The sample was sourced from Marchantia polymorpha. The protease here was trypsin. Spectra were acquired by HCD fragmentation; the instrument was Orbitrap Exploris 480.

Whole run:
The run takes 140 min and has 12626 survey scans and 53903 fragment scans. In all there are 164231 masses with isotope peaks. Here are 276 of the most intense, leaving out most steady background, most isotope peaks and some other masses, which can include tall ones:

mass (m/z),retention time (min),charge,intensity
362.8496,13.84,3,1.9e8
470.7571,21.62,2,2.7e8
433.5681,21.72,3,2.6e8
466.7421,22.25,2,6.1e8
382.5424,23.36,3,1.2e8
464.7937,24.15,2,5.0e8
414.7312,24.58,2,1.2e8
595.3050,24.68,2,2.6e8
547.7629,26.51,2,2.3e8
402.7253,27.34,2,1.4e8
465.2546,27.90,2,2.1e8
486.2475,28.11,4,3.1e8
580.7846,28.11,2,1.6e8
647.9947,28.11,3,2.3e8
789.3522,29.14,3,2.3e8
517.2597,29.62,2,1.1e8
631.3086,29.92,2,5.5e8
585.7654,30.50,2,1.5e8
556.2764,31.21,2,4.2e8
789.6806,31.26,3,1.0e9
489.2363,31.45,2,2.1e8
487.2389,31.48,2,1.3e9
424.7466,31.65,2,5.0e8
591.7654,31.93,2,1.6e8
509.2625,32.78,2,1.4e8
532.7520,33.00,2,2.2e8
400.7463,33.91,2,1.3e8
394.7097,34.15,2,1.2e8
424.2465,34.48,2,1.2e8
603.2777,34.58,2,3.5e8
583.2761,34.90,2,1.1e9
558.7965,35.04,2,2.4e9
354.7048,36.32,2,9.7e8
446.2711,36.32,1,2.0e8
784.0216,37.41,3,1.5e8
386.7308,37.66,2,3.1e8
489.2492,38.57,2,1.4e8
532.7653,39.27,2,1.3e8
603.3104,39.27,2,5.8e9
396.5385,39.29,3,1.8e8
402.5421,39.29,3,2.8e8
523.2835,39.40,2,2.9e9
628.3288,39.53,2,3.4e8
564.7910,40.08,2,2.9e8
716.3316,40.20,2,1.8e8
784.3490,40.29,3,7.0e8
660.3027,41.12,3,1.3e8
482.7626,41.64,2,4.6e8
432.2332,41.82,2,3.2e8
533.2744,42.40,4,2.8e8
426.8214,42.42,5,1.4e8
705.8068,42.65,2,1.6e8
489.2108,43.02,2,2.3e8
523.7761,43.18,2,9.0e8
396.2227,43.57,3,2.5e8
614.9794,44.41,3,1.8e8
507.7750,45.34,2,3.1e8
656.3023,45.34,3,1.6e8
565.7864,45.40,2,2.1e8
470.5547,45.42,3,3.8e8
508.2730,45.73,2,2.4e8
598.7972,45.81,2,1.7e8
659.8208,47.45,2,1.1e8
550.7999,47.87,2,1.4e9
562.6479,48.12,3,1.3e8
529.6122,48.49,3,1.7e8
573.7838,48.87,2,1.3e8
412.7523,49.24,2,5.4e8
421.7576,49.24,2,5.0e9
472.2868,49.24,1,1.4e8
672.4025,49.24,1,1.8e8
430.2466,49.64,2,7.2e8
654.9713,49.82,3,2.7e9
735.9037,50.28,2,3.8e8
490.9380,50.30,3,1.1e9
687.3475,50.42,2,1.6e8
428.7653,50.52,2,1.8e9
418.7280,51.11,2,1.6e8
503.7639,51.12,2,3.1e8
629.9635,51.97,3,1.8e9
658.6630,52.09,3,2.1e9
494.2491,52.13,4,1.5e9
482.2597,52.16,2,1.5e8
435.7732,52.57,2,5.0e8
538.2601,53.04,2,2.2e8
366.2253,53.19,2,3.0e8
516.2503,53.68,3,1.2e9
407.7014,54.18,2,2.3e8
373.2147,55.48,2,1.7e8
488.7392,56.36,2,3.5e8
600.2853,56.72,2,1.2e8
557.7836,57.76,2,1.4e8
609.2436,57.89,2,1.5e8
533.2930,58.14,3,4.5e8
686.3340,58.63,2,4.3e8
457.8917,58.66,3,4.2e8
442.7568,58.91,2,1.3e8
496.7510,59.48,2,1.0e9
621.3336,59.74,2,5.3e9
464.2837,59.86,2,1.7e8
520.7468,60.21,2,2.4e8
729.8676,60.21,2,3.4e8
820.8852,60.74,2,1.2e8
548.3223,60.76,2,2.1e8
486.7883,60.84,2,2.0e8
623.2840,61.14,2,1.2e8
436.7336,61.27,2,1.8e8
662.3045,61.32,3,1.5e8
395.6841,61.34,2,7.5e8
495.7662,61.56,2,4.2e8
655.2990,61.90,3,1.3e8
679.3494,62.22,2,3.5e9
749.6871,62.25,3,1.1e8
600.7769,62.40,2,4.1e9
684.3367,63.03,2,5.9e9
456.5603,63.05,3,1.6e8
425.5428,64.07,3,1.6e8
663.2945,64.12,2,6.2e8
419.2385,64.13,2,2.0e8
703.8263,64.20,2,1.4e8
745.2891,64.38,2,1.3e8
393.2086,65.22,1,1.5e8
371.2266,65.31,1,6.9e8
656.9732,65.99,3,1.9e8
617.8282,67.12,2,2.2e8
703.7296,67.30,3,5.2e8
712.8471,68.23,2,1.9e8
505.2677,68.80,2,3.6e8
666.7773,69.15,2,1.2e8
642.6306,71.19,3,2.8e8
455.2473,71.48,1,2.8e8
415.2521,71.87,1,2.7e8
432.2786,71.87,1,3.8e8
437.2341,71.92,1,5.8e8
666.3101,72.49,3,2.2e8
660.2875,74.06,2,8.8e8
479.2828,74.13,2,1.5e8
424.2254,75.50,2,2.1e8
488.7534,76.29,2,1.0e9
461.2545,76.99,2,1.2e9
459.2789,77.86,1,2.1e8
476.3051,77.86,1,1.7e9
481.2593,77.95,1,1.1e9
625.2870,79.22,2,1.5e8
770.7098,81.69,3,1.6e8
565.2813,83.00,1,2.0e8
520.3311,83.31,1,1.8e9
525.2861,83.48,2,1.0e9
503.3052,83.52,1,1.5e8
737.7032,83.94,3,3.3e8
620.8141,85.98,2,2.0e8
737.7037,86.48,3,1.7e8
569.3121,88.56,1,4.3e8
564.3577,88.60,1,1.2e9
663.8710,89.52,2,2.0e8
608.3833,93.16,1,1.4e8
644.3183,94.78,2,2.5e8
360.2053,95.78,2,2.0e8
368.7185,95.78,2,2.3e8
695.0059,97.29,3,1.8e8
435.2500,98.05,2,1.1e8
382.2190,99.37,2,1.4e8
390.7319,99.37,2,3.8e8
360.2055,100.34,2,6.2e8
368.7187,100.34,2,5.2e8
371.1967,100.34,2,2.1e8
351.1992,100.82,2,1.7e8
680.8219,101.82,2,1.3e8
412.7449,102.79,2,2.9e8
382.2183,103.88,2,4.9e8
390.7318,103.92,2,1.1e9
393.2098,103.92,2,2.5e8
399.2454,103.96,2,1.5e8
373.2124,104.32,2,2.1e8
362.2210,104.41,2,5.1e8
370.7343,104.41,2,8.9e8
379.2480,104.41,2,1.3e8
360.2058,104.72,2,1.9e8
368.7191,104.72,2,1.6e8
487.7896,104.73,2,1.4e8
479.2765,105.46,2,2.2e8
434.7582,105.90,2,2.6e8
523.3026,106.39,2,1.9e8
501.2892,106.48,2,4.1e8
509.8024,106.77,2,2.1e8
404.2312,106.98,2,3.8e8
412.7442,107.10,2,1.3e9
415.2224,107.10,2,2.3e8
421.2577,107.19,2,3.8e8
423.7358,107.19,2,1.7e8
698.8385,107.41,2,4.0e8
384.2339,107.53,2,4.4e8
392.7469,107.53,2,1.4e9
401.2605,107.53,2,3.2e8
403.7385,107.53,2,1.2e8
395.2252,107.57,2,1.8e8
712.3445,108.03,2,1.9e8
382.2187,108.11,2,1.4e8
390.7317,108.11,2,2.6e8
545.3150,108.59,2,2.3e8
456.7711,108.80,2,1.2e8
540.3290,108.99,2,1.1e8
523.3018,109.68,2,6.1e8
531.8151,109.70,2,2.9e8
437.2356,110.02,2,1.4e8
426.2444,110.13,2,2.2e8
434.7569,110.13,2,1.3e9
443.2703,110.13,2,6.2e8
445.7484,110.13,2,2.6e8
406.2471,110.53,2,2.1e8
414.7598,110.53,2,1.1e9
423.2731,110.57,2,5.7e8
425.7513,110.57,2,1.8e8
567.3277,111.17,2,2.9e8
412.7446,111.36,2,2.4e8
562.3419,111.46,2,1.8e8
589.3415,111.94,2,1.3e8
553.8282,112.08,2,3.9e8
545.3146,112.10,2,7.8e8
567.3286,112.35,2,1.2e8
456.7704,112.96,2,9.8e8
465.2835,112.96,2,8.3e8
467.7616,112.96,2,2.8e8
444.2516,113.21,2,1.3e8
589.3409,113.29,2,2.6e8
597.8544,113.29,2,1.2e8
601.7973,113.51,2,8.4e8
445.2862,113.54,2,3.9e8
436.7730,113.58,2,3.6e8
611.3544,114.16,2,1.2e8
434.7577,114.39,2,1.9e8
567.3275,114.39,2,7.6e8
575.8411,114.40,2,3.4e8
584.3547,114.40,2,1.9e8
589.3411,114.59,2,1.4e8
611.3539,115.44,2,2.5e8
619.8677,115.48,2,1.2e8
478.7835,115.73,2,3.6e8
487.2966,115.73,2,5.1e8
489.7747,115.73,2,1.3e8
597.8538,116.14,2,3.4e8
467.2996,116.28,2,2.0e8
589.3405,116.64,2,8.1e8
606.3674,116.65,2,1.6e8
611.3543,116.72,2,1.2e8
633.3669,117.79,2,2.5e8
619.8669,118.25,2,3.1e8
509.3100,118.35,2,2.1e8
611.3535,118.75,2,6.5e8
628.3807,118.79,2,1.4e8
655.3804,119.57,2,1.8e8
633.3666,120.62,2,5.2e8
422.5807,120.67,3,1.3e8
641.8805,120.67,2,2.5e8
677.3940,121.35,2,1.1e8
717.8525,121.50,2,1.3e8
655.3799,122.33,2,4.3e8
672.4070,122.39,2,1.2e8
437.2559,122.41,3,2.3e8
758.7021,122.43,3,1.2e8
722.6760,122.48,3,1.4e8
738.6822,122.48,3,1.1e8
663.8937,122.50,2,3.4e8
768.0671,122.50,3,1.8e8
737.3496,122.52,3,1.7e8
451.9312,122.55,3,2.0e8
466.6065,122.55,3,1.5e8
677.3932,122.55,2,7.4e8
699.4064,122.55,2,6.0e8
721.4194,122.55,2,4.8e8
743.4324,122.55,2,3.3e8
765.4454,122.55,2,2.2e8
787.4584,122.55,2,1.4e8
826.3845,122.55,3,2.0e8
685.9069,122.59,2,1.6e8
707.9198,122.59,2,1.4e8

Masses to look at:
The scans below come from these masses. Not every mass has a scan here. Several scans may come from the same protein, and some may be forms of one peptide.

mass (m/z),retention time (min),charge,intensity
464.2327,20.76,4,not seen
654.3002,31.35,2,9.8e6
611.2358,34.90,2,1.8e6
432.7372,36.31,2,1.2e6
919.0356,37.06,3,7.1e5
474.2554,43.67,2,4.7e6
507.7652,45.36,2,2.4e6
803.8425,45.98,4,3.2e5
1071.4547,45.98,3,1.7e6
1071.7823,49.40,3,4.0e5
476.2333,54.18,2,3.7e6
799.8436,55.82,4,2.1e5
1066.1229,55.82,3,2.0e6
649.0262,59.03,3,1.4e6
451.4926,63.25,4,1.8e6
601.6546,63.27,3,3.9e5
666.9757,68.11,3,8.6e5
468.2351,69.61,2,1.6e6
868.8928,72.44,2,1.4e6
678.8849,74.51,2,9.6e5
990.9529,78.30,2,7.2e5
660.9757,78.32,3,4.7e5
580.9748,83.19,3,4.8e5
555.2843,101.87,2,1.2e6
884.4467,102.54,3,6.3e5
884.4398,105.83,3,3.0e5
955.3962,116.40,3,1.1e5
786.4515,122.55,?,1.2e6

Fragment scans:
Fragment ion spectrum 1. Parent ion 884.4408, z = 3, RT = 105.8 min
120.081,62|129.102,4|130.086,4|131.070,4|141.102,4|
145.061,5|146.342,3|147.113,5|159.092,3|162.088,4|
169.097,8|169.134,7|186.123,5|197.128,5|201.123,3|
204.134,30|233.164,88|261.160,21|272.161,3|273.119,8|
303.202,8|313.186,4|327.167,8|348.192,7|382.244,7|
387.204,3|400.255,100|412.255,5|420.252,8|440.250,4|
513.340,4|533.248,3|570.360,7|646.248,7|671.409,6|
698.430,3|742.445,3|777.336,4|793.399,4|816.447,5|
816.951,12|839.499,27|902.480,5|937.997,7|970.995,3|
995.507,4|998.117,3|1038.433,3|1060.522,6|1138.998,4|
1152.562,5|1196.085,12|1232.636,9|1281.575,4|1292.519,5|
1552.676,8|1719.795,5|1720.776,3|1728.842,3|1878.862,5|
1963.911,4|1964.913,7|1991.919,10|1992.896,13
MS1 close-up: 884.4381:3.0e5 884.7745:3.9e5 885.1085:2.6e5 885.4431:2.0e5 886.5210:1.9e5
Candidate: FISGQEDAGN(deam)NRFDFLPATGIPVGK, very likely / FISGQEDAGNN(deam)RFDFLPATGIPVGK, long shot
Source protein: Remorin C-terminal domain-containing protein (MARPO_0109s0057, A0A2R6WCS5)
Ions assigned, taking the likeliest candidate: 120.081 [immonium F]; 129.102 [y1-18]; 130.086 [y1-17]; 141.102 [int. PA-28]; 145.061 [int. SG]; 147.113 [y1]; 169.097 [int. PA]; 169.134 [int. PV-28]; 186.123 [y2-18]; 197.128 [int. PV]; 201.123 [int. IS]; 204.134 [y2]; 233.164 [a2]; 261.160 [b2]; 272.161 [int. TGI]; 273.119 [int. SGQ]; 303.202 [y3]; 327.167 [int. PATG]; 348.192 [b3]; 382.244 [y4-18]; 387.204 [b4-18]; 400.255 [y4]; 420.252 [y9^2+]; 440.250 [int. PATGI]; 513.340 [y5]; 533.248 [int. N(deam)NRF]; 570.360 [y6]; 671.409 [y7]; 742.445 [y8]; 777.336 [b7]; 816.447 [y15^2+]; 839.499 [y9]; 902.480 [y17^2+]; 937.997 [y18^2+]; 995.507 [y19^2+]; 1152.562 [y22^2+]; 1196.085 [y23^2+]; 1552.676 [b14]

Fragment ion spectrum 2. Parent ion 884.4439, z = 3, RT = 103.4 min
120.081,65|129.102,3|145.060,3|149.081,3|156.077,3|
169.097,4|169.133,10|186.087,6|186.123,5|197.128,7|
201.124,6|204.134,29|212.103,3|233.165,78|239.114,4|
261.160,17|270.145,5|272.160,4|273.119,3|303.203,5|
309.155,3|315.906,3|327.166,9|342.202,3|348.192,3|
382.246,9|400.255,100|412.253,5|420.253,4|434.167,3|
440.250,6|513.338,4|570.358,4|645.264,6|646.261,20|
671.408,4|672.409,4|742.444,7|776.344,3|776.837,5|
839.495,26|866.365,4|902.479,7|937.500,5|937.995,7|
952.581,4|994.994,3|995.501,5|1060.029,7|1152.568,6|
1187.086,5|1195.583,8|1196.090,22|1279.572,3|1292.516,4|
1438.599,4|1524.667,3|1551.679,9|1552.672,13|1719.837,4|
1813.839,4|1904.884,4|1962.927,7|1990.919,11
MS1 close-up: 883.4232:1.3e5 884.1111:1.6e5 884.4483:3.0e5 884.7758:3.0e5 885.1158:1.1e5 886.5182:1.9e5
Same precursor as scan 1, but 2 min earlier. A modification may sit on another residue here, which would move the fragments between the two sites. Shared peaks include that scan's y8, y9, y9^2+, y17^2+, y18^2+, y19^2+, y22^2+ and y23^2+.
Candidate: FISGQEDAGNN(deam)RFDFLPATGIPVGK, toss-up / FISGQEDAGN(deam)NRFDFLPATGIPVGK, toss-up
Source protein: Remorin C-terminal domain-containing protein (MARPO_0109s0057, A0A2R6WCS5)
Ions assigned, taking the likeliest candidate: 120.081 [immonium F]; 129.102 [y1-18]; 145.060 [int. SG]; 169.097 [int. PA]; 169.133 [int. PV-28]; 186.087 [int. GQ]; 186.123 [y2-18]; 197.128 [int. PV]; 201.124 [int. IS]; 204.134 [y2]; 233.165 [a2]; 261.160 [b2]; 270.145 [int. PAT]; 272.160 [int. TGI]; 273.119 [int. SGQ]; 303.203 [y3]; 327.166 [int. PATG]; 348.192 [b3]; 382.246 [y4-18]; 400.255 [y4]; 420.253 [y9^2+]; 440.250 [int. PATGI]; 513.338 [y5]; 570.358 [y6]; 671.408 [y7]; 742.444 [y8]; 776.837 [b14^2+]; 839.495 [y9]; 902.479 [y17^2+]; 937.995 [y18^2+]; 952.581 [y10]; 995.501 [y19^2+]; 1060.029 [y20^2+]; 1152.568 [y22^2+]; 1187.086 [y23-18^2+]; 1196.090 [y23^2+]; 1524.667 [a14]; 1552.672 [b14]

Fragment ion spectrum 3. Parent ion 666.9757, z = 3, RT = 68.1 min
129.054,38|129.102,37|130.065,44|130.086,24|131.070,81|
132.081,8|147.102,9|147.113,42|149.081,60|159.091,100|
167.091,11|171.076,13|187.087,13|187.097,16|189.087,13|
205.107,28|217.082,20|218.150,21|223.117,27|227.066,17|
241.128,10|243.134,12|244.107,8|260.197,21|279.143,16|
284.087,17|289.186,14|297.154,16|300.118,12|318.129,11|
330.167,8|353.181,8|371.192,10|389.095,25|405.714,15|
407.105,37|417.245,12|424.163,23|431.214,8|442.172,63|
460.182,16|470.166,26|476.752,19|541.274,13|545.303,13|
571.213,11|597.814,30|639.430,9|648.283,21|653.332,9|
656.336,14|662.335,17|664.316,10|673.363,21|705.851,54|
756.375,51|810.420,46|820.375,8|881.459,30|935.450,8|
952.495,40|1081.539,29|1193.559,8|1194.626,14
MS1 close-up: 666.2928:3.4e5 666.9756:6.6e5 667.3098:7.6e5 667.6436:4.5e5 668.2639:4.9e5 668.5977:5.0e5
Candidate: EN(deam)GWTSELEAAHQQGAAAK, very likely
Source protein: Remorin C-terminal domain-containing protein (MARPO_0109s0057, A0A2R6WCS5)
Ions assigned: 129.102 [y1-18]; 130.086 [y1-17]; 147.113 [y1]; 159.091 [immonium W]; 171.076 [int. TS-18]; 189.087 [int. TS]; 217.082 [a2]; 218.150 [y2]; 227.066 [b2-18]; 243.134 [int. EL]; 244.107 [int. GW]; 284.087 [b3-18]; 289.186 [y3]; 300.118 [int. TSE-18]; 318.129 [int. TSE]; 330.167 [int. SEL]; 405.714 [y8^2+]; 417.245 [y5]; 431.214 [int. TSEL]; 460.182 [int. N(deam)GWT]; 470.166 [b4-18]; 476.752 [y10^2+]; 541.274 [y11^2+]; 545.303 [y6]; 571.213 [b5-18]; 597.814 [y12^2+]; 653.332 [y13-18^2+]; 656.336 [y7-17]; 662.335 [y13^2+]; 673.363 [y7]; 705.851 [y14^2+]; 756.375 [y15^2+]; 810.420 [y8]; 881.459 [y9]; 952.495 [y10]; 1081.539 [y11]; 1194.626 [y12]

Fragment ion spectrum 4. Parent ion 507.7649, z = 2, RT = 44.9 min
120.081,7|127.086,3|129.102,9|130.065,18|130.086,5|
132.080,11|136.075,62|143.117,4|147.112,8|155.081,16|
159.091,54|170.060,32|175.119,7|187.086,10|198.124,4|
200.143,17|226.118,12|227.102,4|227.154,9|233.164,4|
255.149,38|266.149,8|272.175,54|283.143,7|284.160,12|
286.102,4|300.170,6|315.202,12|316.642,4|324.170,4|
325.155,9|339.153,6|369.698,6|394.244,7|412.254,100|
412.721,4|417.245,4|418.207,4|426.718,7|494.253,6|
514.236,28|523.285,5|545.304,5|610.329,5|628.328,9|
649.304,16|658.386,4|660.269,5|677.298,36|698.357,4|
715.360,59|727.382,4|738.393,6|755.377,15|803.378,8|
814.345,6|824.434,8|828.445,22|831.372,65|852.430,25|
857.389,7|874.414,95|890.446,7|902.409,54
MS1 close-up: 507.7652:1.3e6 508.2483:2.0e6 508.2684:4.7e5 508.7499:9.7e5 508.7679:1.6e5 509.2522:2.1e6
Candidate: WLSSEPPAK, near certain
Source protein: Remorin C-terminal domain-containing protein (MARPO_0109s0057, A0A2R6WCS5)
Ions assigned: 129.102 [y1-18]; 130.086 [y1-17]; 147.112 [y1]; 159.091 [immonium W]; 266.149 [int. PPA]; 272.175 [a2]; 300.170 [b2]; 315.202 [y3]; 394.244 [y4-18]; 412.254 [y4]; 523.285 [y5-18]; 628.328 [y6]; 715.360 [y7]; 828.445 [y8]

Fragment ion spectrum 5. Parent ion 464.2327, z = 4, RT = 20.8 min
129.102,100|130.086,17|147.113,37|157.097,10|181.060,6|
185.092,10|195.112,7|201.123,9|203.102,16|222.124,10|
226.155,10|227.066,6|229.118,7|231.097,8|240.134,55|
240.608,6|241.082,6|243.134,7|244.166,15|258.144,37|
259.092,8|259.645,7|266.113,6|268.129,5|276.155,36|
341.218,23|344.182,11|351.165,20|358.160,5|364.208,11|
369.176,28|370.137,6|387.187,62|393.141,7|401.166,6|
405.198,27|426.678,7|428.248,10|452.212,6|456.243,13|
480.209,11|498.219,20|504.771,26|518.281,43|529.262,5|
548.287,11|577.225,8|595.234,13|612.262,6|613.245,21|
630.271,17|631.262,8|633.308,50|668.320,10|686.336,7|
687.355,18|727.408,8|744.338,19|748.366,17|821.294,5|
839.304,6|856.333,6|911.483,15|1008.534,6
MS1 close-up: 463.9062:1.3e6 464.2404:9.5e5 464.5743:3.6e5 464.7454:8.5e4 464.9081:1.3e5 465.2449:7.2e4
Candidate: TEKPTSDSPPKEESPPK, near certain
Source protein: Remorin C-terminal domain-containing protein (MARPO_0109s0057, A0A2R6WCS5)
Ions assigned: 129.102 [y1-18]; 130.086 [y1-17]; 147.113 [y1]; 203.102 [a2]; 226.155 [y2-18]; 231.097 [b2]; 244.166 [y2]; 341.218 [y3]; 369.176 [int. KEE-18]; 387.187 [int. KEE]; 401.166 [int. PTSD]; 428.248 [y4]; 456.243 [b4]; 504.771 [y9^2+]; 548.287 [y10^2+]; 668.320 [y6-18]; 686.336 [y6]; 748.366 [y14^2+]; 911.483 [y8]; 1008.534 [y9]

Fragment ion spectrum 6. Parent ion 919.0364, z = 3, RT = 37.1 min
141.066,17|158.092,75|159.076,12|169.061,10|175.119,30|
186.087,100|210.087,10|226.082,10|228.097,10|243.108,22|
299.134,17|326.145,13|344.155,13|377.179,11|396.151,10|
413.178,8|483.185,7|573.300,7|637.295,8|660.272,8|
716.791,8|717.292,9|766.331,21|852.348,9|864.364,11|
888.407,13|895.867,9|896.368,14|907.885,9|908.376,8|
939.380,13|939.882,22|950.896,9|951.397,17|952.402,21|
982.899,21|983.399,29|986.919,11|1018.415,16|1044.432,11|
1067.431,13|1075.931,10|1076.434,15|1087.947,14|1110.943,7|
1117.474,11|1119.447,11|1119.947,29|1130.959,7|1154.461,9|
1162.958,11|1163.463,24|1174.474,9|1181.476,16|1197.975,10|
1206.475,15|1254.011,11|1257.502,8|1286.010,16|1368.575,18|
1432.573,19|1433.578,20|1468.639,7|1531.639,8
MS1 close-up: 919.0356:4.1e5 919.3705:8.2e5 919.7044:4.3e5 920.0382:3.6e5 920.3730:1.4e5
Candidate: NAGTSSSDASSSGDVGGHNDGEELM(ox)SDR, near certain
Source protein: Remorin C-terminal domain-containing protein (MARPO_0109s0057, A0A2R6WCS5)
Ions assigned: 141.066 [int. GT-18]; 158.092 [a2]; 159.076 [int. GT]; 169.061 [b2-17]; 175.119 [y1]; 186.087 [b2]; 226.082 [b3-17]; 243.108 [b3]; 326.145 [b4-18]; 344.155 [b4]; 377.179 [y3]; 413.178 [b5-18]; 573.300 [y5-64]; 637.295 [y5]; 716.791 [y13^2+]; 717.292 [y13^2+ 13C]; 766.331 [y6]; 852.348 [y16^2+]; 888.407 [y8-64]; 895.867 [y17^2+]; 896.368 [y17^2+ 13C]; 939.380 [y18^2+]; 939.882 [y18^2+ 13C]; 950.896 [y19-64^2+]; 951.397 [y19-64^2+ 13C]; 952.402 [y8]; 982.899 [y19^2+]; 983.399 [y19^2+ 13C]; 1018.415 [y20^2+]; 1067.431 [y9]; 1075.931 [y21^2+]; 1076.434 [y21^2+ 13C]; 1110.943 [y22-17^2+]; 1117.474 [y10-64]; 1119.447 [y22^2+]; 1119.947 [y22^2+ 13C]; 1130.959 [y23-64^2+]; 1162.958 [y23^2+]; 1163.463 [y10-18]; 1174.474 [y24-64^2+]; 1181.476 [y10]; 1197.975 [y24-17^2+]; 1206.475 [y24^2+]; 1368.575 [y13-64]; 1432.573 [y13]; 1433.578 [y13 13C]; 1531.639 [y14]

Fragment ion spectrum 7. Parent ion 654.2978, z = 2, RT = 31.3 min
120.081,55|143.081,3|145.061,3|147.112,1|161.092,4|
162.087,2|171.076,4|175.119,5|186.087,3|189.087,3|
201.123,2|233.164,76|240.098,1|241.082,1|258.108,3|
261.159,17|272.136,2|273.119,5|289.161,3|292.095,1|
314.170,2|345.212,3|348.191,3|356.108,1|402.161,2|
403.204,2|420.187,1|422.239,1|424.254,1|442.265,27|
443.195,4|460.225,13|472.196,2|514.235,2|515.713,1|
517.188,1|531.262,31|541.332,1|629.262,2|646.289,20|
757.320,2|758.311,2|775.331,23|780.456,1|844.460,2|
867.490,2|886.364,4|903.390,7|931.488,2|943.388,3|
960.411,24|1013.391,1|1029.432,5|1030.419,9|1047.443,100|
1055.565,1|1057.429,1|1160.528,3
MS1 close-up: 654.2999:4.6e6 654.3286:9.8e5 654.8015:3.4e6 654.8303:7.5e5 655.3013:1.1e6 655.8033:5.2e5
Candidate: FISGQEDAGNNR, near certain
Source protein: Remorin C-terminal domain-containing protein (MARPO_0109s0057, A0A2R6WCS5)
Ions assigned: 120.081 [immonium F]; 145.061 [int. SG]; 175.119 [y1]; 186.087 [int. GQ]; 201.123 [int. IS]; 233.164 [a2]; 240.098 [int. QE-18]; 258.108 [int. QE]; 261.159 [b2]; 272.136 [y2-17]; 273.119 [int. SGQ]; 289.161 [y2]; 348.191 [b3]; 402.161 [int. SGQE]; 403.204 [y3]; 443.195 [y4-17]; 460.225 [y4]; 472.196 [y9-17^2+]; 514.235 [y5-17]; 515.713 [y10-17^2+]; 531.262 [y5]; 629.262 [y6-17]; 646.289 [y6]; 757.320 [y7-18]; 758.311 [y7-17]; 775.331 [y7]; 886.364 [y8-17]; 903.390 [y8]; 943.388 [y9-17]; 960.411 [y9]; 1029.432 [y10-18]; 1030.419 [y10-17]; 1047.443 [y10]; 1160.528 [y11]
Further peaks fit a co-eluting peptide: STSTSGM(ox)VVPPTK, 2+, precursor 654.33. Ions: 147.112 [y1]; 189.087 [b2]; 345.212 [y3]; 442.265 [y4]; 541.332 [y5]; 844.460 [y8]; 931.488 [y9]

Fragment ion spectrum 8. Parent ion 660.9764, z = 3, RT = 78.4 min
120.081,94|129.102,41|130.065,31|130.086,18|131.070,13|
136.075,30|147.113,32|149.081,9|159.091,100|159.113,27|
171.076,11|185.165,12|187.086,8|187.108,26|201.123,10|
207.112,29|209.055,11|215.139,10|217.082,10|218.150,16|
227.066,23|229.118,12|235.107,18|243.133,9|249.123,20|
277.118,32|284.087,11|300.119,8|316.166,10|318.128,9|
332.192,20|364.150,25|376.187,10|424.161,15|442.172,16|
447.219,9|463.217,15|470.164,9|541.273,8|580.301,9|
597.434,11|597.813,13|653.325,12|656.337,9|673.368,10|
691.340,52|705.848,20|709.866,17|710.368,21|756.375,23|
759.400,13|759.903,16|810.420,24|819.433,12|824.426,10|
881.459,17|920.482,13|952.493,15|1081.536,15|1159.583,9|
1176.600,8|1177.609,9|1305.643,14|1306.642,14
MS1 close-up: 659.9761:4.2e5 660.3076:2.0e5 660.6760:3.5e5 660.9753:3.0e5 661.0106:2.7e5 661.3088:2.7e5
Candidate: EN(-nh3)GWTSELEAAHQQGAAAK, toss-up
Source protein: Remorin C-terminal domain-containing protein (MARPO_0109s0057, A0A2R6WCS5), if the peptide is right
Ions assigned: 129.102 [y1-18]; 130.086 [y1-17]; 147.113 [y1]; 159.091 [immonium W]; 201.123 [y2-17]; 209.055 [b2-18]; 218.150 [y2]; 227.066 [b2]; 284.087 [b3]; 300.119 [int. TSE-18]; 318.128 [int. TSE]; 442.172 [a4]; 470.164 [b4]; 541.273 [y11^2+]; 597.813 [y12^2+]; 653.325 [y13-18^2+]; 656.337 [y7-17]; 673.368 [y7]; 705.848 [y14^2+]; 756.375 [y15^2+]; 810.420 [y8]; 881.459 [y9]; 952.493 [y10]; 1081.536 [y11]; 1176.600 [y12-18]; 1177.609 [y12-18 13C]; 1305.643 [y13-18]; 1306.642 [y13-17]

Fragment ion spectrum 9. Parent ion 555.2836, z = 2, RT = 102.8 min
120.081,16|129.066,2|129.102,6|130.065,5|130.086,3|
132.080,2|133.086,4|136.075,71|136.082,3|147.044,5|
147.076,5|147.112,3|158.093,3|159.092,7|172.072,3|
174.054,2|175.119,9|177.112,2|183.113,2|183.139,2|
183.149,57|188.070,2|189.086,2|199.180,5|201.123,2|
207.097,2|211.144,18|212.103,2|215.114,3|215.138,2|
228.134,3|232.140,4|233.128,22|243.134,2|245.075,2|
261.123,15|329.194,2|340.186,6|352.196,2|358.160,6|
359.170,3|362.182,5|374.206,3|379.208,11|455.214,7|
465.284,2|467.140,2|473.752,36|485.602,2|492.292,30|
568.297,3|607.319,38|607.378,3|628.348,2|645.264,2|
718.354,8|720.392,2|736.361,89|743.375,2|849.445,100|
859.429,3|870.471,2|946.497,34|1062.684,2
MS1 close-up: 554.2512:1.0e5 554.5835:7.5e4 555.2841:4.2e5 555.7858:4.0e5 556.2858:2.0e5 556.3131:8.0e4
Candidate: YPLEDLFGR, near certain
Source protein: Remorin C-terminal domain-containing protein (MARPO_0109s0057, A0A2R6WCS5)
Ions assigned: 120.081 [immonium F]; 136.075 [immonium Y]; 158.093 [y1-17]; 175.119 [y1]; 183.149 [int. PL-28]; 211.144 [int. PL]; 215.114 [y2-17]; 215.138 [int. LE-28]; 232.140 [y2]; 233.128 [a2]; 243.134 [int. LE]; 245.075 [int. ED]; 261.123 [b2]; 340.186 [int. PLE]; 358.160 [int. LED]; 362.182 [y3-17]; 374.206 [b3]; 379.208 [y3]; 455.214 [int. PLED]; 473.752 [y8^2+]; 492.292 [y4]; 568.297 [int. PLEDL]; 607.319 [y5]; 718.354 [y6-18]; 736.361 [y6]; 849.445 [y7]; 946.497 [y8]

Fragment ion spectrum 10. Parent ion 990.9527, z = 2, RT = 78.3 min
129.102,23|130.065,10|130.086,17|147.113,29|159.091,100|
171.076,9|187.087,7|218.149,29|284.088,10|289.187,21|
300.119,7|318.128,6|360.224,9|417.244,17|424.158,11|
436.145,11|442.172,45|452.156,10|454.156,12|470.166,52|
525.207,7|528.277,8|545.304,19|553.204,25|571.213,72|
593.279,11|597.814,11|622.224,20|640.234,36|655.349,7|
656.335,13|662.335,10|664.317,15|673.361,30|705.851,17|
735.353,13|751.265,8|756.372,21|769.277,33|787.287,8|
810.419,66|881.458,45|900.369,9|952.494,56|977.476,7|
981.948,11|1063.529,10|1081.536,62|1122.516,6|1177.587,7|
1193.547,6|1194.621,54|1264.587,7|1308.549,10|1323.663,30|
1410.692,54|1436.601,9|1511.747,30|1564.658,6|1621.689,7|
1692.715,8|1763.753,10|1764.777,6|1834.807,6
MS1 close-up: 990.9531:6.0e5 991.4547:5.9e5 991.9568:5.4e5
Against scan 3, the neutral mass is about 18.01 Da lighter. Shared peaks include that scan's y9, y10, y11, y12, y12^2+, y13^2+, y14^2+ and y15^2+.
Candidate: EN(-nh3)GWTSELEAAHQQGAAAK, likely
Source protein: Remorin C-terminal domain-containing protein (MARPO_0109s0057, A0A2R6WCS5), if the peptide is right
Ions assigned: 129.102 [y1-18]; 130.086 [y1-17]; 147.113 [y1]; 159.091 [immonium W]; 218.149 [y2]; 284.088 [b3]; 289.187 [y3]; 300.119 [int. TSE-18]; 318.128 [int. TSE]; 360.224 [y4]; 417.244 [y5]; 442.172 [a4]; 452.156 [b4-18]; 470.166 [b4]; 528.277 [y6-17]; 545.304 [y6]; 553.204 [b5-18]; 571.213 [b5]; 597.814 [y12^2+]; 640.234 [b6-18]; 656.335 [y7-17]; 662.335 [y13^2+]; 673.361 [y7]; 705.851 [y14^2+]; 756.372 [y15^2+]; 769.277 [b7-18]; 787.287 [b7]; 810.419 [y8]; 881.458 [y9]; 900.369 [b8]; 952.494 [y10]; 981.948 [prec-18^2+]; 1063.529 [y11-18]; 1081.536 [y11]; 1177.587 [y12-17]; 1194.621 [y12]; 1308.549 [b12]; 1323.663 [y13]; 1410.692 [y14]; 1436.601 [b13]; 1511.747 [y15]; 1564.658 [b14]; 1621.689 [b15]; 1692.715 [b16]; 1763.753 [b17]; 1834.807 [b18]

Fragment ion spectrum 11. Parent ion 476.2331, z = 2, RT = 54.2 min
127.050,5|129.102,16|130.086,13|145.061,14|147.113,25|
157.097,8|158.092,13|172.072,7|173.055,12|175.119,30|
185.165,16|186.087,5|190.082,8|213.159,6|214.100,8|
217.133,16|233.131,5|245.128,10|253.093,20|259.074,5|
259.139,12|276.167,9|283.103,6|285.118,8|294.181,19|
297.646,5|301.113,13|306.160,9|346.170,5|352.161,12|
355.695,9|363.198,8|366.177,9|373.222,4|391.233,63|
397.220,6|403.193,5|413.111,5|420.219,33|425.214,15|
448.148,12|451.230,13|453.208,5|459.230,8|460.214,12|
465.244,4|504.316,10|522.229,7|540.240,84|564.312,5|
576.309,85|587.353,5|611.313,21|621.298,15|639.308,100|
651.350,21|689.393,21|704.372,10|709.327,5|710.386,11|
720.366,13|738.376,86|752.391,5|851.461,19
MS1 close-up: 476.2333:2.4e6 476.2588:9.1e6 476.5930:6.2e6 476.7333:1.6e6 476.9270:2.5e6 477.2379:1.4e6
Candidate: DGQM(ox)IPFK, near certain
Source protein: Remorin C-terminal domain-containing protein (MARPO_0109s0057, A0A2R6WCS5)
Ions assigned: 129.102 [y1-18]; 130.086 [y1-17]; 145.061 [a2]; 147.113 [y1]; 173.055 [b2]; 283.103 [b3-18]; 294.181 [y2]; 301.113 [b3]; 373.222 [y3-18]; 391.233 [y3]; 448.148 [b4]; 504.316 [y4]; 587.353 [y5-64]; 651.350 [y5]
Further peaks fit a co-eluting peptide: SSIHDVVLVGGSTR, 3+, precursor 476.26. Ions: 175.119 [y1]; 276.167 [y2]; 363.198 [y3]; 420.219 [y4]; 425.214 [b4]; 540.240 [b5]; 576.309 [y6]; 639.308 [b6]; 689.393 [y7]; 738.376 [b7]; 851.461 [b8]

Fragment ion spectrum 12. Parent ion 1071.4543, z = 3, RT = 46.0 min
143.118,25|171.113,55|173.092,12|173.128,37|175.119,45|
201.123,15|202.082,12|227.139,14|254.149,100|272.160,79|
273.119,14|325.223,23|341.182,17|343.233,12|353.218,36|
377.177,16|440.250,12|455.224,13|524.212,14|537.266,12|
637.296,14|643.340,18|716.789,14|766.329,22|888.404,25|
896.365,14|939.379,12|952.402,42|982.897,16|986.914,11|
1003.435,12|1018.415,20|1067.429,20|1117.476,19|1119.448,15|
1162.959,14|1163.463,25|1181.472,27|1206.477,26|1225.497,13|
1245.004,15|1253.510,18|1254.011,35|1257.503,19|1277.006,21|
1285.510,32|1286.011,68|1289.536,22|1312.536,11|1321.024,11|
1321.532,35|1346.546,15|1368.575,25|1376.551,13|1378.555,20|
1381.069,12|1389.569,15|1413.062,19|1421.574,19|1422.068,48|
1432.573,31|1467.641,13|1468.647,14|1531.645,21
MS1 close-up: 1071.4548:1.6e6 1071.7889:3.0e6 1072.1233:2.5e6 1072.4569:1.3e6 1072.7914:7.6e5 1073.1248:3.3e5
Relative to scan 6, the neutral mass is about 457.25 Da heavier. Shared peaks include scan 6's y13^2+, y14, y18^2+, y19^2+, y20^2+, y22^2+, y23^2+ and y24^2+. Shifted by that mass: that scan's b2 to 643.340 (b7 here).
Candidate: VATVSNAGTSSSDASSSGDVGGHNDGEELM(ox)SDR, near certain
Source protein: Remorin C-terminal domain-containing protein (MARPO_0109s0057, A0A2R6WCS5)
Ions assigned: 143.118 [a2]; 171.113 [b2]; 173.092 [int. AT]; 173.128 [int. TV-28]; 175.119 [y1]; 201.123 [int. TV]; 202.082 [int. SN]; 254.149 [b3-18]; 272.160 [b3]; 273.119 [y2-17]; 353.218 [b4-18]; 377.177 [y3]; 440.250 [b5-18]; 524.212 [y4]; 637.296 [y5]; 643.340 [b7]; 716.789 [y13^2+]; 888.404 [y8-64]; 939.379 [y18^2+]; 952.402 [y8]; 982.897 [y19^2+]; 1003.435 [y9-64]; 1018.415 [y20^2+]; 1067.429 [y9]; 1117.476 [y10-64]; 1119.448 [y22^2+]; 1162.959 [y23^2+]; 1163.463 [y10-18]; 1181.472 [y10]; 1206.477 [y24^2+]; 1253.510 [y26-64^2+]; 1254.011 [y26-64^2+ 13C]; 1277.006 [y26-17^2+]; 1285.510 [y26^2+]; 1286.011 [y26^2+ 13C]; 1321.024 [y27^2+]; 1368.575 [y13-64]; 1389.569 [y29-64^2+]; 1413.062 [y29-17^2+]; 1421.574 [y29^2+]; 1422.068 [y29^2+ 13C]; 1432.573 [y13]; 1467.641 [y14-64]; 1468.647 [y14-64 13C]; 1531.645 [y14]

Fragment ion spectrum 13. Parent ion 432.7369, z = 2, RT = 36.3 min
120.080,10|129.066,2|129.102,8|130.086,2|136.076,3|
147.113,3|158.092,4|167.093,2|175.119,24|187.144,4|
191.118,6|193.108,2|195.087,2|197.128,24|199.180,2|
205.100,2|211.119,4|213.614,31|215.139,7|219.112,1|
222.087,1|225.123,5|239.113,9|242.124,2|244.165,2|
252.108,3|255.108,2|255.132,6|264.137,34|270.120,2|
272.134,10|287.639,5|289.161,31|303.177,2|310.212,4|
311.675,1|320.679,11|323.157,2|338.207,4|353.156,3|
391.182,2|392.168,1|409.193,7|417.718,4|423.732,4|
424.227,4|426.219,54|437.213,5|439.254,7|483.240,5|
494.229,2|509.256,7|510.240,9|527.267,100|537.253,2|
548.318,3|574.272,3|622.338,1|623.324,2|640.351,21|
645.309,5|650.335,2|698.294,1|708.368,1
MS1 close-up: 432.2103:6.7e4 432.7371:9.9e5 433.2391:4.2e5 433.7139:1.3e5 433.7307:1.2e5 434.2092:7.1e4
Candidate: (pyro)-QLITHNR, near certain
Source protein: Remorin C-terminal domain-containing protein (MARPO_0109s0057, A0A2R6WCS5)
Ions assigned: 158.092 [y1-17]; 175.119 [y1]; 187.144 [int. IT-28]; 197.128 [a2]; 211.119 [int. TH-28]; 215.139 [int. IT]; 225.123 [b2]; 239.113 [int. TH]; 252.108 [int. HN]; 255.132 [y4-18^2+]; 264.137 [y4^2+]; 272.134 [y2-17]; 289.161 [y2]; 310.212 [a3]; 311.675 [y5-18^2+]; 320.679 [y5^2+]; 338.207 [b3]; 353.156 [int. THN]; 409.193 [y3-17]; 423.732 [prec-18^2+]; 424.227 [prec-17^2+]; 426.219 [y3]; 439.254 [b4]; 509.256 [y4-18]; 510.240 [y4-17]; 527.267 [y4]; 622.338 [y5-18]; 623.324 [y5-17]; 640.351 [y5]

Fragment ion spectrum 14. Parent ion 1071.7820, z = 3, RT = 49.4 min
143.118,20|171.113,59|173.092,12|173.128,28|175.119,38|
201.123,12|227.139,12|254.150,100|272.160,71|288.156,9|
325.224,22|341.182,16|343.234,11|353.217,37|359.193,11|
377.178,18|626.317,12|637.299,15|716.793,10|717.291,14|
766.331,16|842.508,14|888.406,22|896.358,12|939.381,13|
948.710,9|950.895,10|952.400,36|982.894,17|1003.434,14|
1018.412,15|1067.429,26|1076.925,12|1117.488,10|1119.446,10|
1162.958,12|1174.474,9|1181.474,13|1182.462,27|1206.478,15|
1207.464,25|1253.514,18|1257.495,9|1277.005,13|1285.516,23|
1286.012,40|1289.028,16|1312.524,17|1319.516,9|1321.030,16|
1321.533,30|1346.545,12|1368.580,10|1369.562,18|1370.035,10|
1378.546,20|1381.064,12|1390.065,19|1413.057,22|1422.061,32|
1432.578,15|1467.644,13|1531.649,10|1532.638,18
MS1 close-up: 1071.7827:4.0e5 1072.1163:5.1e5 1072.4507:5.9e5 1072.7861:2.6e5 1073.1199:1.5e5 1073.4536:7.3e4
Against scan 12, this peptide measures about 0.98 Da heavier. Recurring here: that scan's y18^2+, y19^2+, y20^2+, y22^2+, y23^2+, y24^2+, y26^2+ and y27^2+. Shifted by that mass, divided by the ion's charge: that scan's y29^2+ to 1422.061.
Candidate: VATVSN(deam)AGTSSSDASSSGDVGGHNDGEELM(ox)SDR, very likely
Source protein: Remorin C-terminal domain-containing protein (MARPO_0109s0057, A0A2R6WCS5)
Ions assigned: 143.118 [a2]; 171.113 [b2]; 173.092 [int. AT]; 173.128 [int. TV-28]; 175.119 [y1]; 201.123 [int. TV]; 254.150 [b3-18]; 272.160 [b3]; 288.156 [int. TVS]; 353.217 [b4-18]; 359.193 [int. ATVS]; 377.178 [y3]; 626.317 [b7-18]; 637.299 [y5]; 716.793 [y13^2+]; 717.291 [y13^2+ 13C]; 766.331 [y6]; 888.406 [y8-64]; 939.381 [y18^2+]; 950.895 [y19-64^2+]; 952.400 [y8]; 982.894 [y19^2+]; 1003.434 [y9-64]; 1018.412 [y20^2+]; 1067.429 [y9]; 1119.446 [y22^2+]; 1162.958 [y23^2+]; 1174.474 [y24-64^2+]; 1181.474 [y10]; 1206.478 [y24^2+]; 1253.514 [y26-64^2+]; 1277.005 [y26-17^2+]; 1285.516 [y26^2+]; 1286.012 [y26^2+ 13C]; 1289.028 [b28^2+]; 1312.524 [y27-17^2+]; 1321.030 [y27^2+]; 1321.533 [y27^2+ 13C]; 1346.545 [y28-64^2+]; 1368.580 [y13-64]; 1370.035 [y28-17^2+]; 1378.546 [y28^2+]; 1390.065 [y29-64^2+]; 1413.057 [y29-18^2+]; 1422.061 [y29^2+]; 1432.578 [y13]; 1467.644 [y14-64]; 1531.649 [y14]

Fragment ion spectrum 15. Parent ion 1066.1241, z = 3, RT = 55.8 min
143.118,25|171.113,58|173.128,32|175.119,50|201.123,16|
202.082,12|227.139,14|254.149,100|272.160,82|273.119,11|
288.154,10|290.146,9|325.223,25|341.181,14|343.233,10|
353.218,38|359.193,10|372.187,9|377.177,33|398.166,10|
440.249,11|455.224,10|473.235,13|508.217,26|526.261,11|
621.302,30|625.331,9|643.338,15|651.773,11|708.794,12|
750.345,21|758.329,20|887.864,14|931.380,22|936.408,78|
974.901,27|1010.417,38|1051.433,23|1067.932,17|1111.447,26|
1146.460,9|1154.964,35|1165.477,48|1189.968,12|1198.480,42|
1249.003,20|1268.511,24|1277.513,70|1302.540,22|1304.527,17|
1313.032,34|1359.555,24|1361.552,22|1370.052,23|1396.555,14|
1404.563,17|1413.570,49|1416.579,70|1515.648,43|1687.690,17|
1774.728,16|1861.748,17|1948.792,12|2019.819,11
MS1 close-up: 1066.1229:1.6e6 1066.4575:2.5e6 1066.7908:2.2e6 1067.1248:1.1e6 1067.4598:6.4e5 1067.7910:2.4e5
Compared with scan 12, the neutral mass is about 15.99 Da lighter. Shared peaks include scan 12's b2, b3, b7, y1 and y3. Shifted by that mass: that scan's y4 to 508.217, y5 to 621.302, y8 to 936.408, y9 to 1051.433, y10 to 1165.477.
Candidate: VATVSNAGTSSSDASSSGDVGGHNDGEELMSDR, near certain
Source protein: Remorin C-terminal domain-containing protein (MARPO_0109s0057, A0A2R6WCS5)
Ions assigned: 143.118 [a2]; 171.113 [b2]; 173.128 [int. TV-28]; 175.119 [y1]; 201.123 [int. TV]; 202.082 [int. SN]; 254.149 [b3-18]; 272.160 [b3]; 273.119 [y2-17]; 288.154 [int. TVS]; 290.146 [y2]; 353.218 [b4-18]; 359.193 [int. ATVS]; 372.187 [int. VSNA]; 377.177 [y3]; 440.249 [b5-18]; 508.217 [y4]; 621.302 [y5]; 625.331 [b7-18]; 643.338 [b7]; 651.773 [y11^2+]; 708.794 [y13^2+]; 750.345 [y6]; 758.329 [y14^2+]; 887.864 [y17^2+]; 931.380 [y18^2+]; 936.408 [y8]; 974.901 [y19^2+]; 1010.417 [y20^2+]; 1051.433 [y9]; 1067.932 [y21^2+]; 1111.447 [y22^2+]; 1146.460 [y23-17^2+]; 1154.964 [y23^2+]; 1165.477 [y10]; 1189.968 [y24-17^2+]; 1198.480 [y24^2+]; 1249.003 [y25^2+]; 1268.511 [y26-18^2+]; 1277.513 [y26^2+]; 1302.540 [y11]; 1304.527 [y27-17^2+]; 1313.032 [y27^2+]; 1359.555 [y12]; 1361.552 [y28-17^2+]; 1370.052 [y28^2+]; 1404.563 [y29-18^2+]; 1413.570 [y29^2+]; 1416.579 [y13]; 1515.648 [y14]; 1687.690 [y16]; 1774.728 [y17]; 1861.748 [y18]; 1948.792 [y19]; 2019.819 [y20]

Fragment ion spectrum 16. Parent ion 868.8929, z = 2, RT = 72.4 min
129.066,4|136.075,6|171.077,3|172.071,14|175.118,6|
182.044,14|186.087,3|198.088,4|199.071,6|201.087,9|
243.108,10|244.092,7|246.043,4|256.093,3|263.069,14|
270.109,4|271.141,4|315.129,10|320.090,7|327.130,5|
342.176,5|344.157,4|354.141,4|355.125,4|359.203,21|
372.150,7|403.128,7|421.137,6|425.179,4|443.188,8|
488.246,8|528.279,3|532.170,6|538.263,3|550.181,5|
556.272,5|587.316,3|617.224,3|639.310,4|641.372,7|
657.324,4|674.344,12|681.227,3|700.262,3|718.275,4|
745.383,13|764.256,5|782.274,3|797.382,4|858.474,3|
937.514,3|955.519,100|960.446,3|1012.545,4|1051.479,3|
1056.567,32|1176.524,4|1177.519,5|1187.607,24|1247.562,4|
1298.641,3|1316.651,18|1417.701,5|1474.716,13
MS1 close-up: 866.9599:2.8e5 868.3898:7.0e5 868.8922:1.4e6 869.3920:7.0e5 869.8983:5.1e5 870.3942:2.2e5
Candidate: DM(ox)GTEMTPIASVEPSR, near certain
Source protein: Remorin C-terminal domain-containing protein (MARPO_0109s0057, A0A2R6WCS5)
Ions assigned: 175.118 [y1]; 199.071 [b2-64]; 256.093 [b3-64]; 263.069 [b2]; 320.090 [b3]; 342.176 [y3-17]; 359.203 [y3]; 403.128 [b4-18]; 421.137 [b4]; 488.246 [y4]; 532.170 [b5-18]; 550.181 [b5]; 587.316 [y5]; 617.224 [b6-64]; 657.324 [y6-17]; 674.344 [y6]; 681.227 [b6]; 718.275 [b7-64]; 745.383 [y7]; 764.256 [b7-18]; 782.274 [b7]; 858.474 [y8]; 937.514 [y9-18]; 955.519 [y9]; 1056.567 [y10]; 1187.607 [y11]; 1298.641 [y12-18]; 1316.651 [y12]; 1417.701 [y13]; 1474.716 [y14]

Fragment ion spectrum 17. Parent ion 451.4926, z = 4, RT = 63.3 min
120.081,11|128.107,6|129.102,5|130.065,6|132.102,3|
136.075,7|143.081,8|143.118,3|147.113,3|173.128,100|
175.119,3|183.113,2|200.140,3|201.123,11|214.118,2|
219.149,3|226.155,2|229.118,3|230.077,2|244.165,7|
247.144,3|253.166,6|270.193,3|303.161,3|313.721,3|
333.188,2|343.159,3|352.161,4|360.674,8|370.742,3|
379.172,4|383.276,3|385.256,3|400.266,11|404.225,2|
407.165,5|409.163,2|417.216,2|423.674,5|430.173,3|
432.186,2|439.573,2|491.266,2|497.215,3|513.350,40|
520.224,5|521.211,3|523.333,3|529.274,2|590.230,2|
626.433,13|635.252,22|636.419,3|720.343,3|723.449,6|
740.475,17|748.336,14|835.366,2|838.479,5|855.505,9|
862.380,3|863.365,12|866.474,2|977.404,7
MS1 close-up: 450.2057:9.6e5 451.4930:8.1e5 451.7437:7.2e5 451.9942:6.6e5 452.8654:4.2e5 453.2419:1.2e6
Candidate: SLDGPHGGNLDNLLRPK, near certain
Source protein: Remorin C-terminal domain-containing protein (MARPO_0109s0057, A0A2R6WCS5)
Ions assigned: 129.102 [y1-18]; 147.113 [y1]; 173.128 [a2]; 183.113 [b2-18]; 201.123 [b2]; 226.155 [y2-18]; 229.118 [int. LD]; 230.077 [int. DN]; 244.165 [y2]; 270.193 [int. LR]; 313.721 [y5^2+]; 343.159 [int. NLD]; 352.161 [b8-18^2+]; 370.742 [y6^2+]; 383.276 [int. LLR]; 400.266 [y3]; 407.165 [int. DGPH]; 513.350 [y4]; 626.433 [y5]; 723.449 [y6-17]; 740.475 [y6]; 835.366 [b9]; 838.479 [y7-17]; 855.505 [y7]

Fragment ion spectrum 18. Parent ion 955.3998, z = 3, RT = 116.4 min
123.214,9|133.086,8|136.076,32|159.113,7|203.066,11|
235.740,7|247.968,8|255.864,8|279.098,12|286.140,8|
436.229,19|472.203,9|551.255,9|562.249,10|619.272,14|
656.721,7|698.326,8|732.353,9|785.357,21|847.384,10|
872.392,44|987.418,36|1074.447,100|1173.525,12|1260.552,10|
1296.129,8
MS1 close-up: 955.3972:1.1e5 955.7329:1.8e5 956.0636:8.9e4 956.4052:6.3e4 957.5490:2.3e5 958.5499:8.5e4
Candidate: VADADFLDYDSNYDSVSN(deam)SSFDFNR, near certain
Source protein: Remorin C-terminal domain-containing protein (MARPO_0109s0057, A0A2R6WCS5)
Ions assigned: 136.076 [immonium Y]; 203.066 [int. DS]; 279.098 [int. DY]; 286.140 [b3]; 436.229 [y3]; 472.203 [b5]; 551.255 [y4]; 619.272 [b6]; 698.326 [y5]; 732.353 [b7]; 785.357 [y6]; 847.384 [b8]; 872.392 [y7]; 987.418 [y8]; 1074.447 [y9]; 1173.525 [y10]; 1260.552 [y11]

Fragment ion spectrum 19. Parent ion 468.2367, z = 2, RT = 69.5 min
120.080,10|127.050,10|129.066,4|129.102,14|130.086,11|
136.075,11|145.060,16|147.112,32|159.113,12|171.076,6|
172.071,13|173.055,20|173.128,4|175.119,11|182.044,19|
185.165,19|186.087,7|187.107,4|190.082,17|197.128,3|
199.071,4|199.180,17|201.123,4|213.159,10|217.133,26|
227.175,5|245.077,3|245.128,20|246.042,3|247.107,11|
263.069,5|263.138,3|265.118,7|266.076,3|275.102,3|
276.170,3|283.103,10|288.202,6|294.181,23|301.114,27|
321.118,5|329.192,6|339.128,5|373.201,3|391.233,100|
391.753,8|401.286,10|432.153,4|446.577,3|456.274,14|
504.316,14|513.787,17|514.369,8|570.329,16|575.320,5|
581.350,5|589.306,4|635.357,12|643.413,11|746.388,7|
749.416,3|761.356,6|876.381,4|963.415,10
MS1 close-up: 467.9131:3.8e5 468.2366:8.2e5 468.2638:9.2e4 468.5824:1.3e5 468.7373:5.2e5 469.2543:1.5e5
Compared with scan 11, this peptide measures about 15.99 Da lighter. Shared peaks include scan 11's b2, b3, y1, y2, y3 and y4. Shifted by that mass: scan 11's b4 to 432.153, y5 to 635.357.
Candidate: DGQMIPFK, near certain
Source protein: Remorin C-terminal domain-containing protein (MARPO_0109s0057, A0A2R6WCS5)
Ions assigned: 120.080 [immonium F]; 129.102 [y1-18]; 130.086 [y1-17]; 145.060 [a2]; 147.112 [y1]; 173.055 [b2]; 186.087 [int. GQ]; 217.133 [int. PF-28]; 245.128 [int. PF]; 276.170 [y2-18]; 283.103 [b3-18]; 294.181 [y2]; 301.114 [b3]; 391.233 [y3]; 432.153 [b4]; 504.316 [y4]; 635.357 [y5]; 746.388 [y6-17]

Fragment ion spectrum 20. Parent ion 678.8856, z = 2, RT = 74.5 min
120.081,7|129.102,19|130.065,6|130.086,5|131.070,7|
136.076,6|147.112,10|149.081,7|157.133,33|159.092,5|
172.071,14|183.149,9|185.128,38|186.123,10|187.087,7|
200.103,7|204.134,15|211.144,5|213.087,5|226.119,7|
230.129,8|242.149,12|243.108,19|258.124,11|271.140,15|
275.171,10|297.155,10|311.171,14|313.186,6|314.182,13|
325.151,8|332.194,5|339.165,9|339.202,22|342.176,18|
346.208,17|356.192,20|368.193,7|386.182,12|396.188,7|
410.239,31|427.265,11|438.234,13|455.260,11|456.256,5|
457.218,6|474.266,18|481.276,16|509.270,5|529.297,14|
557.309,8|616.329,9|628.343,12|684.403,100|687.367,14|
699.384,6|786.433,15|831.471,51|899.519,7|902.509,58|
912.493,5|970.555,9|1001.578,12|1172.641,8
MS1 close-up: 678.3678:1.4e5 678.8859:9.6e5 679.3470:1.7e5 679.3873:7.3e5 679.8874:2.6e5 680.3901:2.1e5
Candidate: LAGNVAFPIQAAGK, near certain
Source protein: Remorin C-terminal domain-containing protein (MARPO_0109s0057, A0A2R6WCS5)
Ions assigned: 120.081 [immonium F]; 129.102 [y1-18]; 130.086 [y1-17]; 147.112 [y1]; 157.133 [a2]; 172.071 [int. GN]; 183.149 [int. PI-28]; 185.128 [b2]; 186.123 [y2-18]; 200.103 [int. QA]; 204.134 [y2]; 211.144 [int. PI]; 242.149 [b3]; 243.108 [int. AGN]; 271.140 [int. GNV]; 275.171 [y3]; 313.186 [int. IQA]; 339.165 [b4-17]; 339.202 [int. PIQ]; 342.176 [int. AGNV]; 346.208 [y4]; 356.192 [b4]; 410.239 [int. PIQA]; 427.265 [a5]; 438.234 [b5-17]; 455.260 [b5]; 474.266 [y5]; 481.276 [int. PIQAA]; 509.270 [b6-17]; 684.403 [y7]; 831.471 [y8]; 902.509 [y9]; 1001.578 [y10]; 1172.641 [y12]

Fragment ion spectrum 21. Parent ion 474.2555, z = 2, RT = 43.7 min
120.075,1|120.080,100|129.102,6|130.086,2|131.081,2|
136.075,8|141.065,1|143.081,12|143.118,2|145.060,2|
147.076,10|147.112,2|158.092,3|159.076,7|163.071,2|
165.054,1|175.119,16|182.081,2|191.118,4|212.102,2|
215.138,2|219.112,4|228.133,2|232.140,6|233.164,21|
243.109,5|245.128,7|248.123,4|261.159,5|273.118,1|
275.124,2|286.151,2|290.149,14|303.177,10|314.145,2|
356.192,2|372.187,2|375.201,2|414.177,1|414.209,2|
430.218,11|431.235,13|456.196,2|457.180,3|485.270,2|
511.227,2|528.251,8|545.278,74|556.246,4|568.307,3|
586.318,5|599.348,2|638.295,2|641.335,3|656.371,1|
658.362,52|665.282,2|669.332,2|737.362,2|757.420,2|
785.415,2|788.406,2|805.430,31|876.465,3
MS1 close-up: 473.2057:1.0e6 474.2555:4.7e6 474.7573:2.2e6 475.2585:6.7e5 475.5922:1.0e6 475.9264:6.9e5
Candidate: AAFLNQAGR, near certain
Source protein: Remorin C-terminal domain-containing protein (MARPO_0109s0057, A0A2R6WCS5)
Ions assigned: 120.080 [immonium F]; 143.081 [b2]; 158.092 [y1-17]; 175.119 [y1]; 191.118 [int. AF-28]; 219.112 [int. AF]; 228.133 [int. LN]; 232.140 [y2]; 233.164 [int. FL-28]; 243.109 [int. NQ]; 261.159 [int. FL]; 286.151 [y3-17]; 290.149 [b3]; 303.177 [y3]; 314.145 [int. NQA]; 356.192 [int. LNQ]; 375.201 [int. FLN]; 414.209 [y4-17]; 431.235 [y4]; 528.251 [y5-17]; 545.278 [y5]; 641.335 [y6-17]; 658.362 [y6]; 788.406 [y7-17]; 805.430 [y7]; 876.465 [y8]

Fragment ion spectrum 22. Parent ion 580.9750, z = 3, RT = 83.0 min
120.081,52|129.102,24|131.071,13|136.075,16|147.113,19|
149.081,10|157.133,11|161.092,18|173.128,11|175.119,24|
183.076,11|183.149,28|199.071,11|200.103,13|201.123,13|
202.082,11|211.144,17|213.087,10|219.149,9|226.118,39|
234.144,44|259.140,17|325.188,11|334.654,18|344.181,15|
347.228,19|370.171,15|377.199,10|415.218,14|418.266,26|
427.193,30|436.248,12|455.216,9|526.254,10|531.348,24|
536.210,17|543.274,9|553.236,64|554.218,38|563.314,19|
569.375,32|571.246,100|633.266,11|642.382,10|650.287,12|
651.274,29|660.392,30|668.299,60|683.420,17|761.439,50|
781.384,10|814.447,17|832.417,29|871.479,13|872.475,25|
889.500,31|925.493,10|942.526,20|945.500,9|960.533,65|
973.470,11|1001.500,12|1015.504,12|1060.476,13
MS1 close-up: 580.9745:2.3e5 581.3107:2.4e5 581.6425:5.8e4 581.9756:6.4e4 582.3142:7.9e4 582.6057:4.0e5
Candidate: SGPQSNPLAQTELALSK, near certain
Source protein: Remorin C-terminal domain-containing protein (MARPO_0109s0057, A0A2R6WCS5)
Ions assigned: 129.102 [y1-18]; 147.113 [y1]; 183.149 [int. PL-28]; 200.103 [int. AQ]; 201.123 [y4-17^2+]; 202.082 [int. SN]; 211.144 [int. PL]; 226.118 [int. PQ]; 234.144 [y2]; 325.188 [int. NPL]; 344.181 [int. TEL]; 347.228 [y3]; 370.171 [b4]; 415.218 [int. TELA]; 418.266 [y4]; 427.193 [int. PQSN]; 436.248 [y8-18^2+]; 531.348 [y5]; 553.236 [b6-18]; 554.218 [b6-17]; 571.246 [b6]; 642.382 [y6-18]; 650.287 [b7-18]; 651.274 [b7-17]; 660.392 [y6]; 668.299 [b7]; 761.439 [y7]; 781.384 [b8]; 871.479 [y8-18]; 872.475 [y8-17]; 889.500 [y8]; 942.526 [y9-18]; 960.533 [y9]

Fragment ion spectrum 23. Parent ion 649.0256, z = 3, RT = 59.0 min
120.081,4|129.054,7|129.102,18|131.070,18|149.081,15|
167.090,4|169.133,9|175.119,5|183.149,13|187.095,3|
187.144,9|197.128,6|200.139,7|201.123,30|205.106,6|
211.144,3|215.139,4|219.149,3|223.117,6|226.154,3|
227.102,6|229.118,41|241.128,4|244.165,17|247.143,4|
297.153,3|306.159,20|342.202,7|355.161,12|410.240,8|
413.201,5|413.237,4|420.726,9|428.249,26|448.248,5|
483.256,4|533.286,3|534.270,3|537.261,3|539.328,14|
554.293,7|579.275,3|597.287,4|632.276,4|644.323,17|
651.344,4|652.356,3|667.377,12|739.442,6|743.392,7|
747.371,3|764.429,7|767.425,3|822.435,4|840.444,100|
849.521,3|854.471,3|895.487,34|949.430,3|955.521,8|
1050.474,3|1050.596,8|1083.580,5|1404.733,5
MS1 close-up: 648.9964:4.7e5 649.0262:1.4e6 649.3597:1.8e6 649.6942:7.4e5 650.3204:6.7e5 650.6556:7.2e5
Candidate: VEIAKPEQPLPVSEPSPK, near certain
Source protein: Remorin C-terminal domain-containing protein (MARPO_0109s0057, A0A2R6WCS5)
Ions assigned: 129.102 [y1-18]; 169.133 [int. PV-28]; 183.149 [int. PL-28]; 197.128 [int. PV]; 200.139 [int. AK]; 201.123 [a2]; 211.144 [int. PL]; 226.154 [y2-18]; 227.102 [int. PE]; 229.118 [b2]; 244.165 [y2]; 342.202 [b3]; 355.161 [int. PEQ]; 410.240 [y4-18]; 413.201 [int. PVSE]; 413.237 [b4]; 420.726 [y8^2+]; 428.249 [y4]; 448.248 [b8^2+]; 483.256 [int. KPEQ]; 597.287 [int. PVSEPS]; 644.323 [y6]; 743.392 [y7]; 767.425 [b7]; 822.435 [y8-18]; 840.444 [y8]; 895.487 [b8]; 1404.733 [y13]

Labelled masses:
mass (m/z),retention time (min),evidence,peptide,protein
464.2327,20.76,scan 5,TEKPTSDSPPKEESPPK,Remorin C-terminal domain-containing protein (A0A2R6WCS5)
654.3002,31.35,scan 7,FISGQEDAGNNR,Remorin C-terminal domain-containing protein (A0A2R6WCS5)
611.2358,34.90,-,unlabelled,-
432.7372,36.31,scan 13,(pyro)-QLITHNR,Remorin C-terminal domain-containing protein (A0A2R6WCS5)
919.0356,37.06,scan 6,NAGTSSSDASSSGDVGGHNDGEELM(ox)SDR,Remorin C-terminal domain-containing protein (A0A2R6WCS5)
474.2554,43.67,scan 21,AAFLNQAGR,Remorin C-terminal domain-containing protein (A0A2R6WCS5)
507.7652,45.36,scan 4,WLSSEPPAK,Remorin C-terminal domain-containing protein (A0A2R6WCS5)
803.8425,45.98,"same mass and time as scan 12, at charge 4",VATVSNAGTSSSDASSSGDVGGHNDGEELM(ox)SDR,Remorin C-terminal domain-containing protein (A0A2R6WCS5)
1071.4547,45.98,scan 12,VATVSNAGTSSSDASSSGDVGGHNDGEELM(ox)SDR,Remorin C-terminal domain-containing protein (A0A2R6WCS5)
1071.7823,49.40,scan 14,VATVSN(deam)AGTSSSDASSSGDVGGHNDGEELM(ox)SDR,Remorin C-terminal domain-containing protein (A0A2R6WCS5)
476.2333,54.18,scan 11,DGQM(ox)IPFK,Remorin C-terminal domain-containing protein (A0A2R6WCS5)
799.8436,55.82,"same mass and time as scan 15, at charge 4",VATVSNAGTSSSDASSSGDVGGHNDGEELMSDR,Remorin C-terminal domain-containing protein (A0A2R6WCS5)
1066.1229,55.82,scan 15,VATVSNAGTSSSDASSSGDVGGHNDGEELMSDR,Remorin C-terminal domain-containing protein (A0A2R6WCS5)
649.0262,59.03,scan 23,VEIAKPEQPLPVSEPSPK,Remorin C-terminal domain-containing protein (A0A2R6WCS5)
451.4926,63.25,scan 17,SLDGPHGGNLDNLLRPK,Remorin C-terminal domain-containing protein (A0A2R6WCS5)
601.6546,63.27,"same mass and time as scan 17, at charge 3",SLDGPHGGNLDNLLRPK,Remorin C-terminal domain-containing protein (A0A2R6WCS5)
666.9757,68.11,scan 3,EN(deam)GWTSELEAAHQQGAAAK,Remorin C-terminal domain-containing protein (A0A2R6WCS5)
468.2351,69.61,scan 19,DGQMIPFK,Remorin C-terminal domain-containing protein (A0A2R6WCS5)
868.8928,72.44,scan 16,DM(ox)GTEMTPIASVEPSR,Remorin C-terminal domain-containing protein (A0A2R6WCS5)
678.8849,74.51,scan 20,LAGNVAFPIQAAGK,Remorin C-terminal domain-containing protein (A0A2R6WCS5)
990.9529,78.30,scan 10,EN(-nh3)GWTSELEAAHQQGAAAK (uncertain),"Remorin C-terminal domain-containing protein (A0A2R6WCS5), if the peptide is right"
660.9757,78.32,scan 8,EN(-nh3)GWTSELEAAHQQGAAAK (only a guess),"Remorin C-terminal domain-containing protein (A0A2R6WCS5), if the peptide is right"
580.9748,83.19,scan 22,SGPQSNPLAQTELALSK,Remorin C-terminal domain-containing protein (A0A2R6WCS5)
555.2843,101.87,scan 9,YPLEDLFGR,Remorin C-terminal domain-containing protein (A0A2R6WCS5)
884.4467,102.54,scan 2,FISGQEDAGNN(deam)RFDFLPATGIPVGK (site uncertain),Remorin C-terminal domain-containing protein (A0A2R6WCS5)
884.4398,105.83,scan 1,FISGQEDAGN(deam)NRFDFLPATGIPVGK (site uncertain),Remorin C-terminal domain-containing protein (A0A2R6WCS5)
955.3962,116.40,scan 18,VADADFLDYDSNYDSVSN(deam)SSFDFNR,Remorin C-terminal domain-containing protein (A0A2R6WCS5)
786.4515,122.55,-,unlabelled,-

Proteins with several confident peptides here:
- Scans 1, 2, 3, 4, 5, 6, 7, 9, 11, 12, 13, 14, 15, 16, 17, 18, 19, 20, 21, 22 and 23: 17 peptides of Remorin C-terminal domain-containing protein (MARPO_0109s0057, A0A2R6WCS5). These scans cover residues 60-73, 138-144, 173-189, 295-313, 332-339, 388-412, 440-448, 453-469, 471-479, 490-522, 536-560, 571-579, 604-638 and 643-658 of its 873 residues. Scans 8 and 10 may belong here too.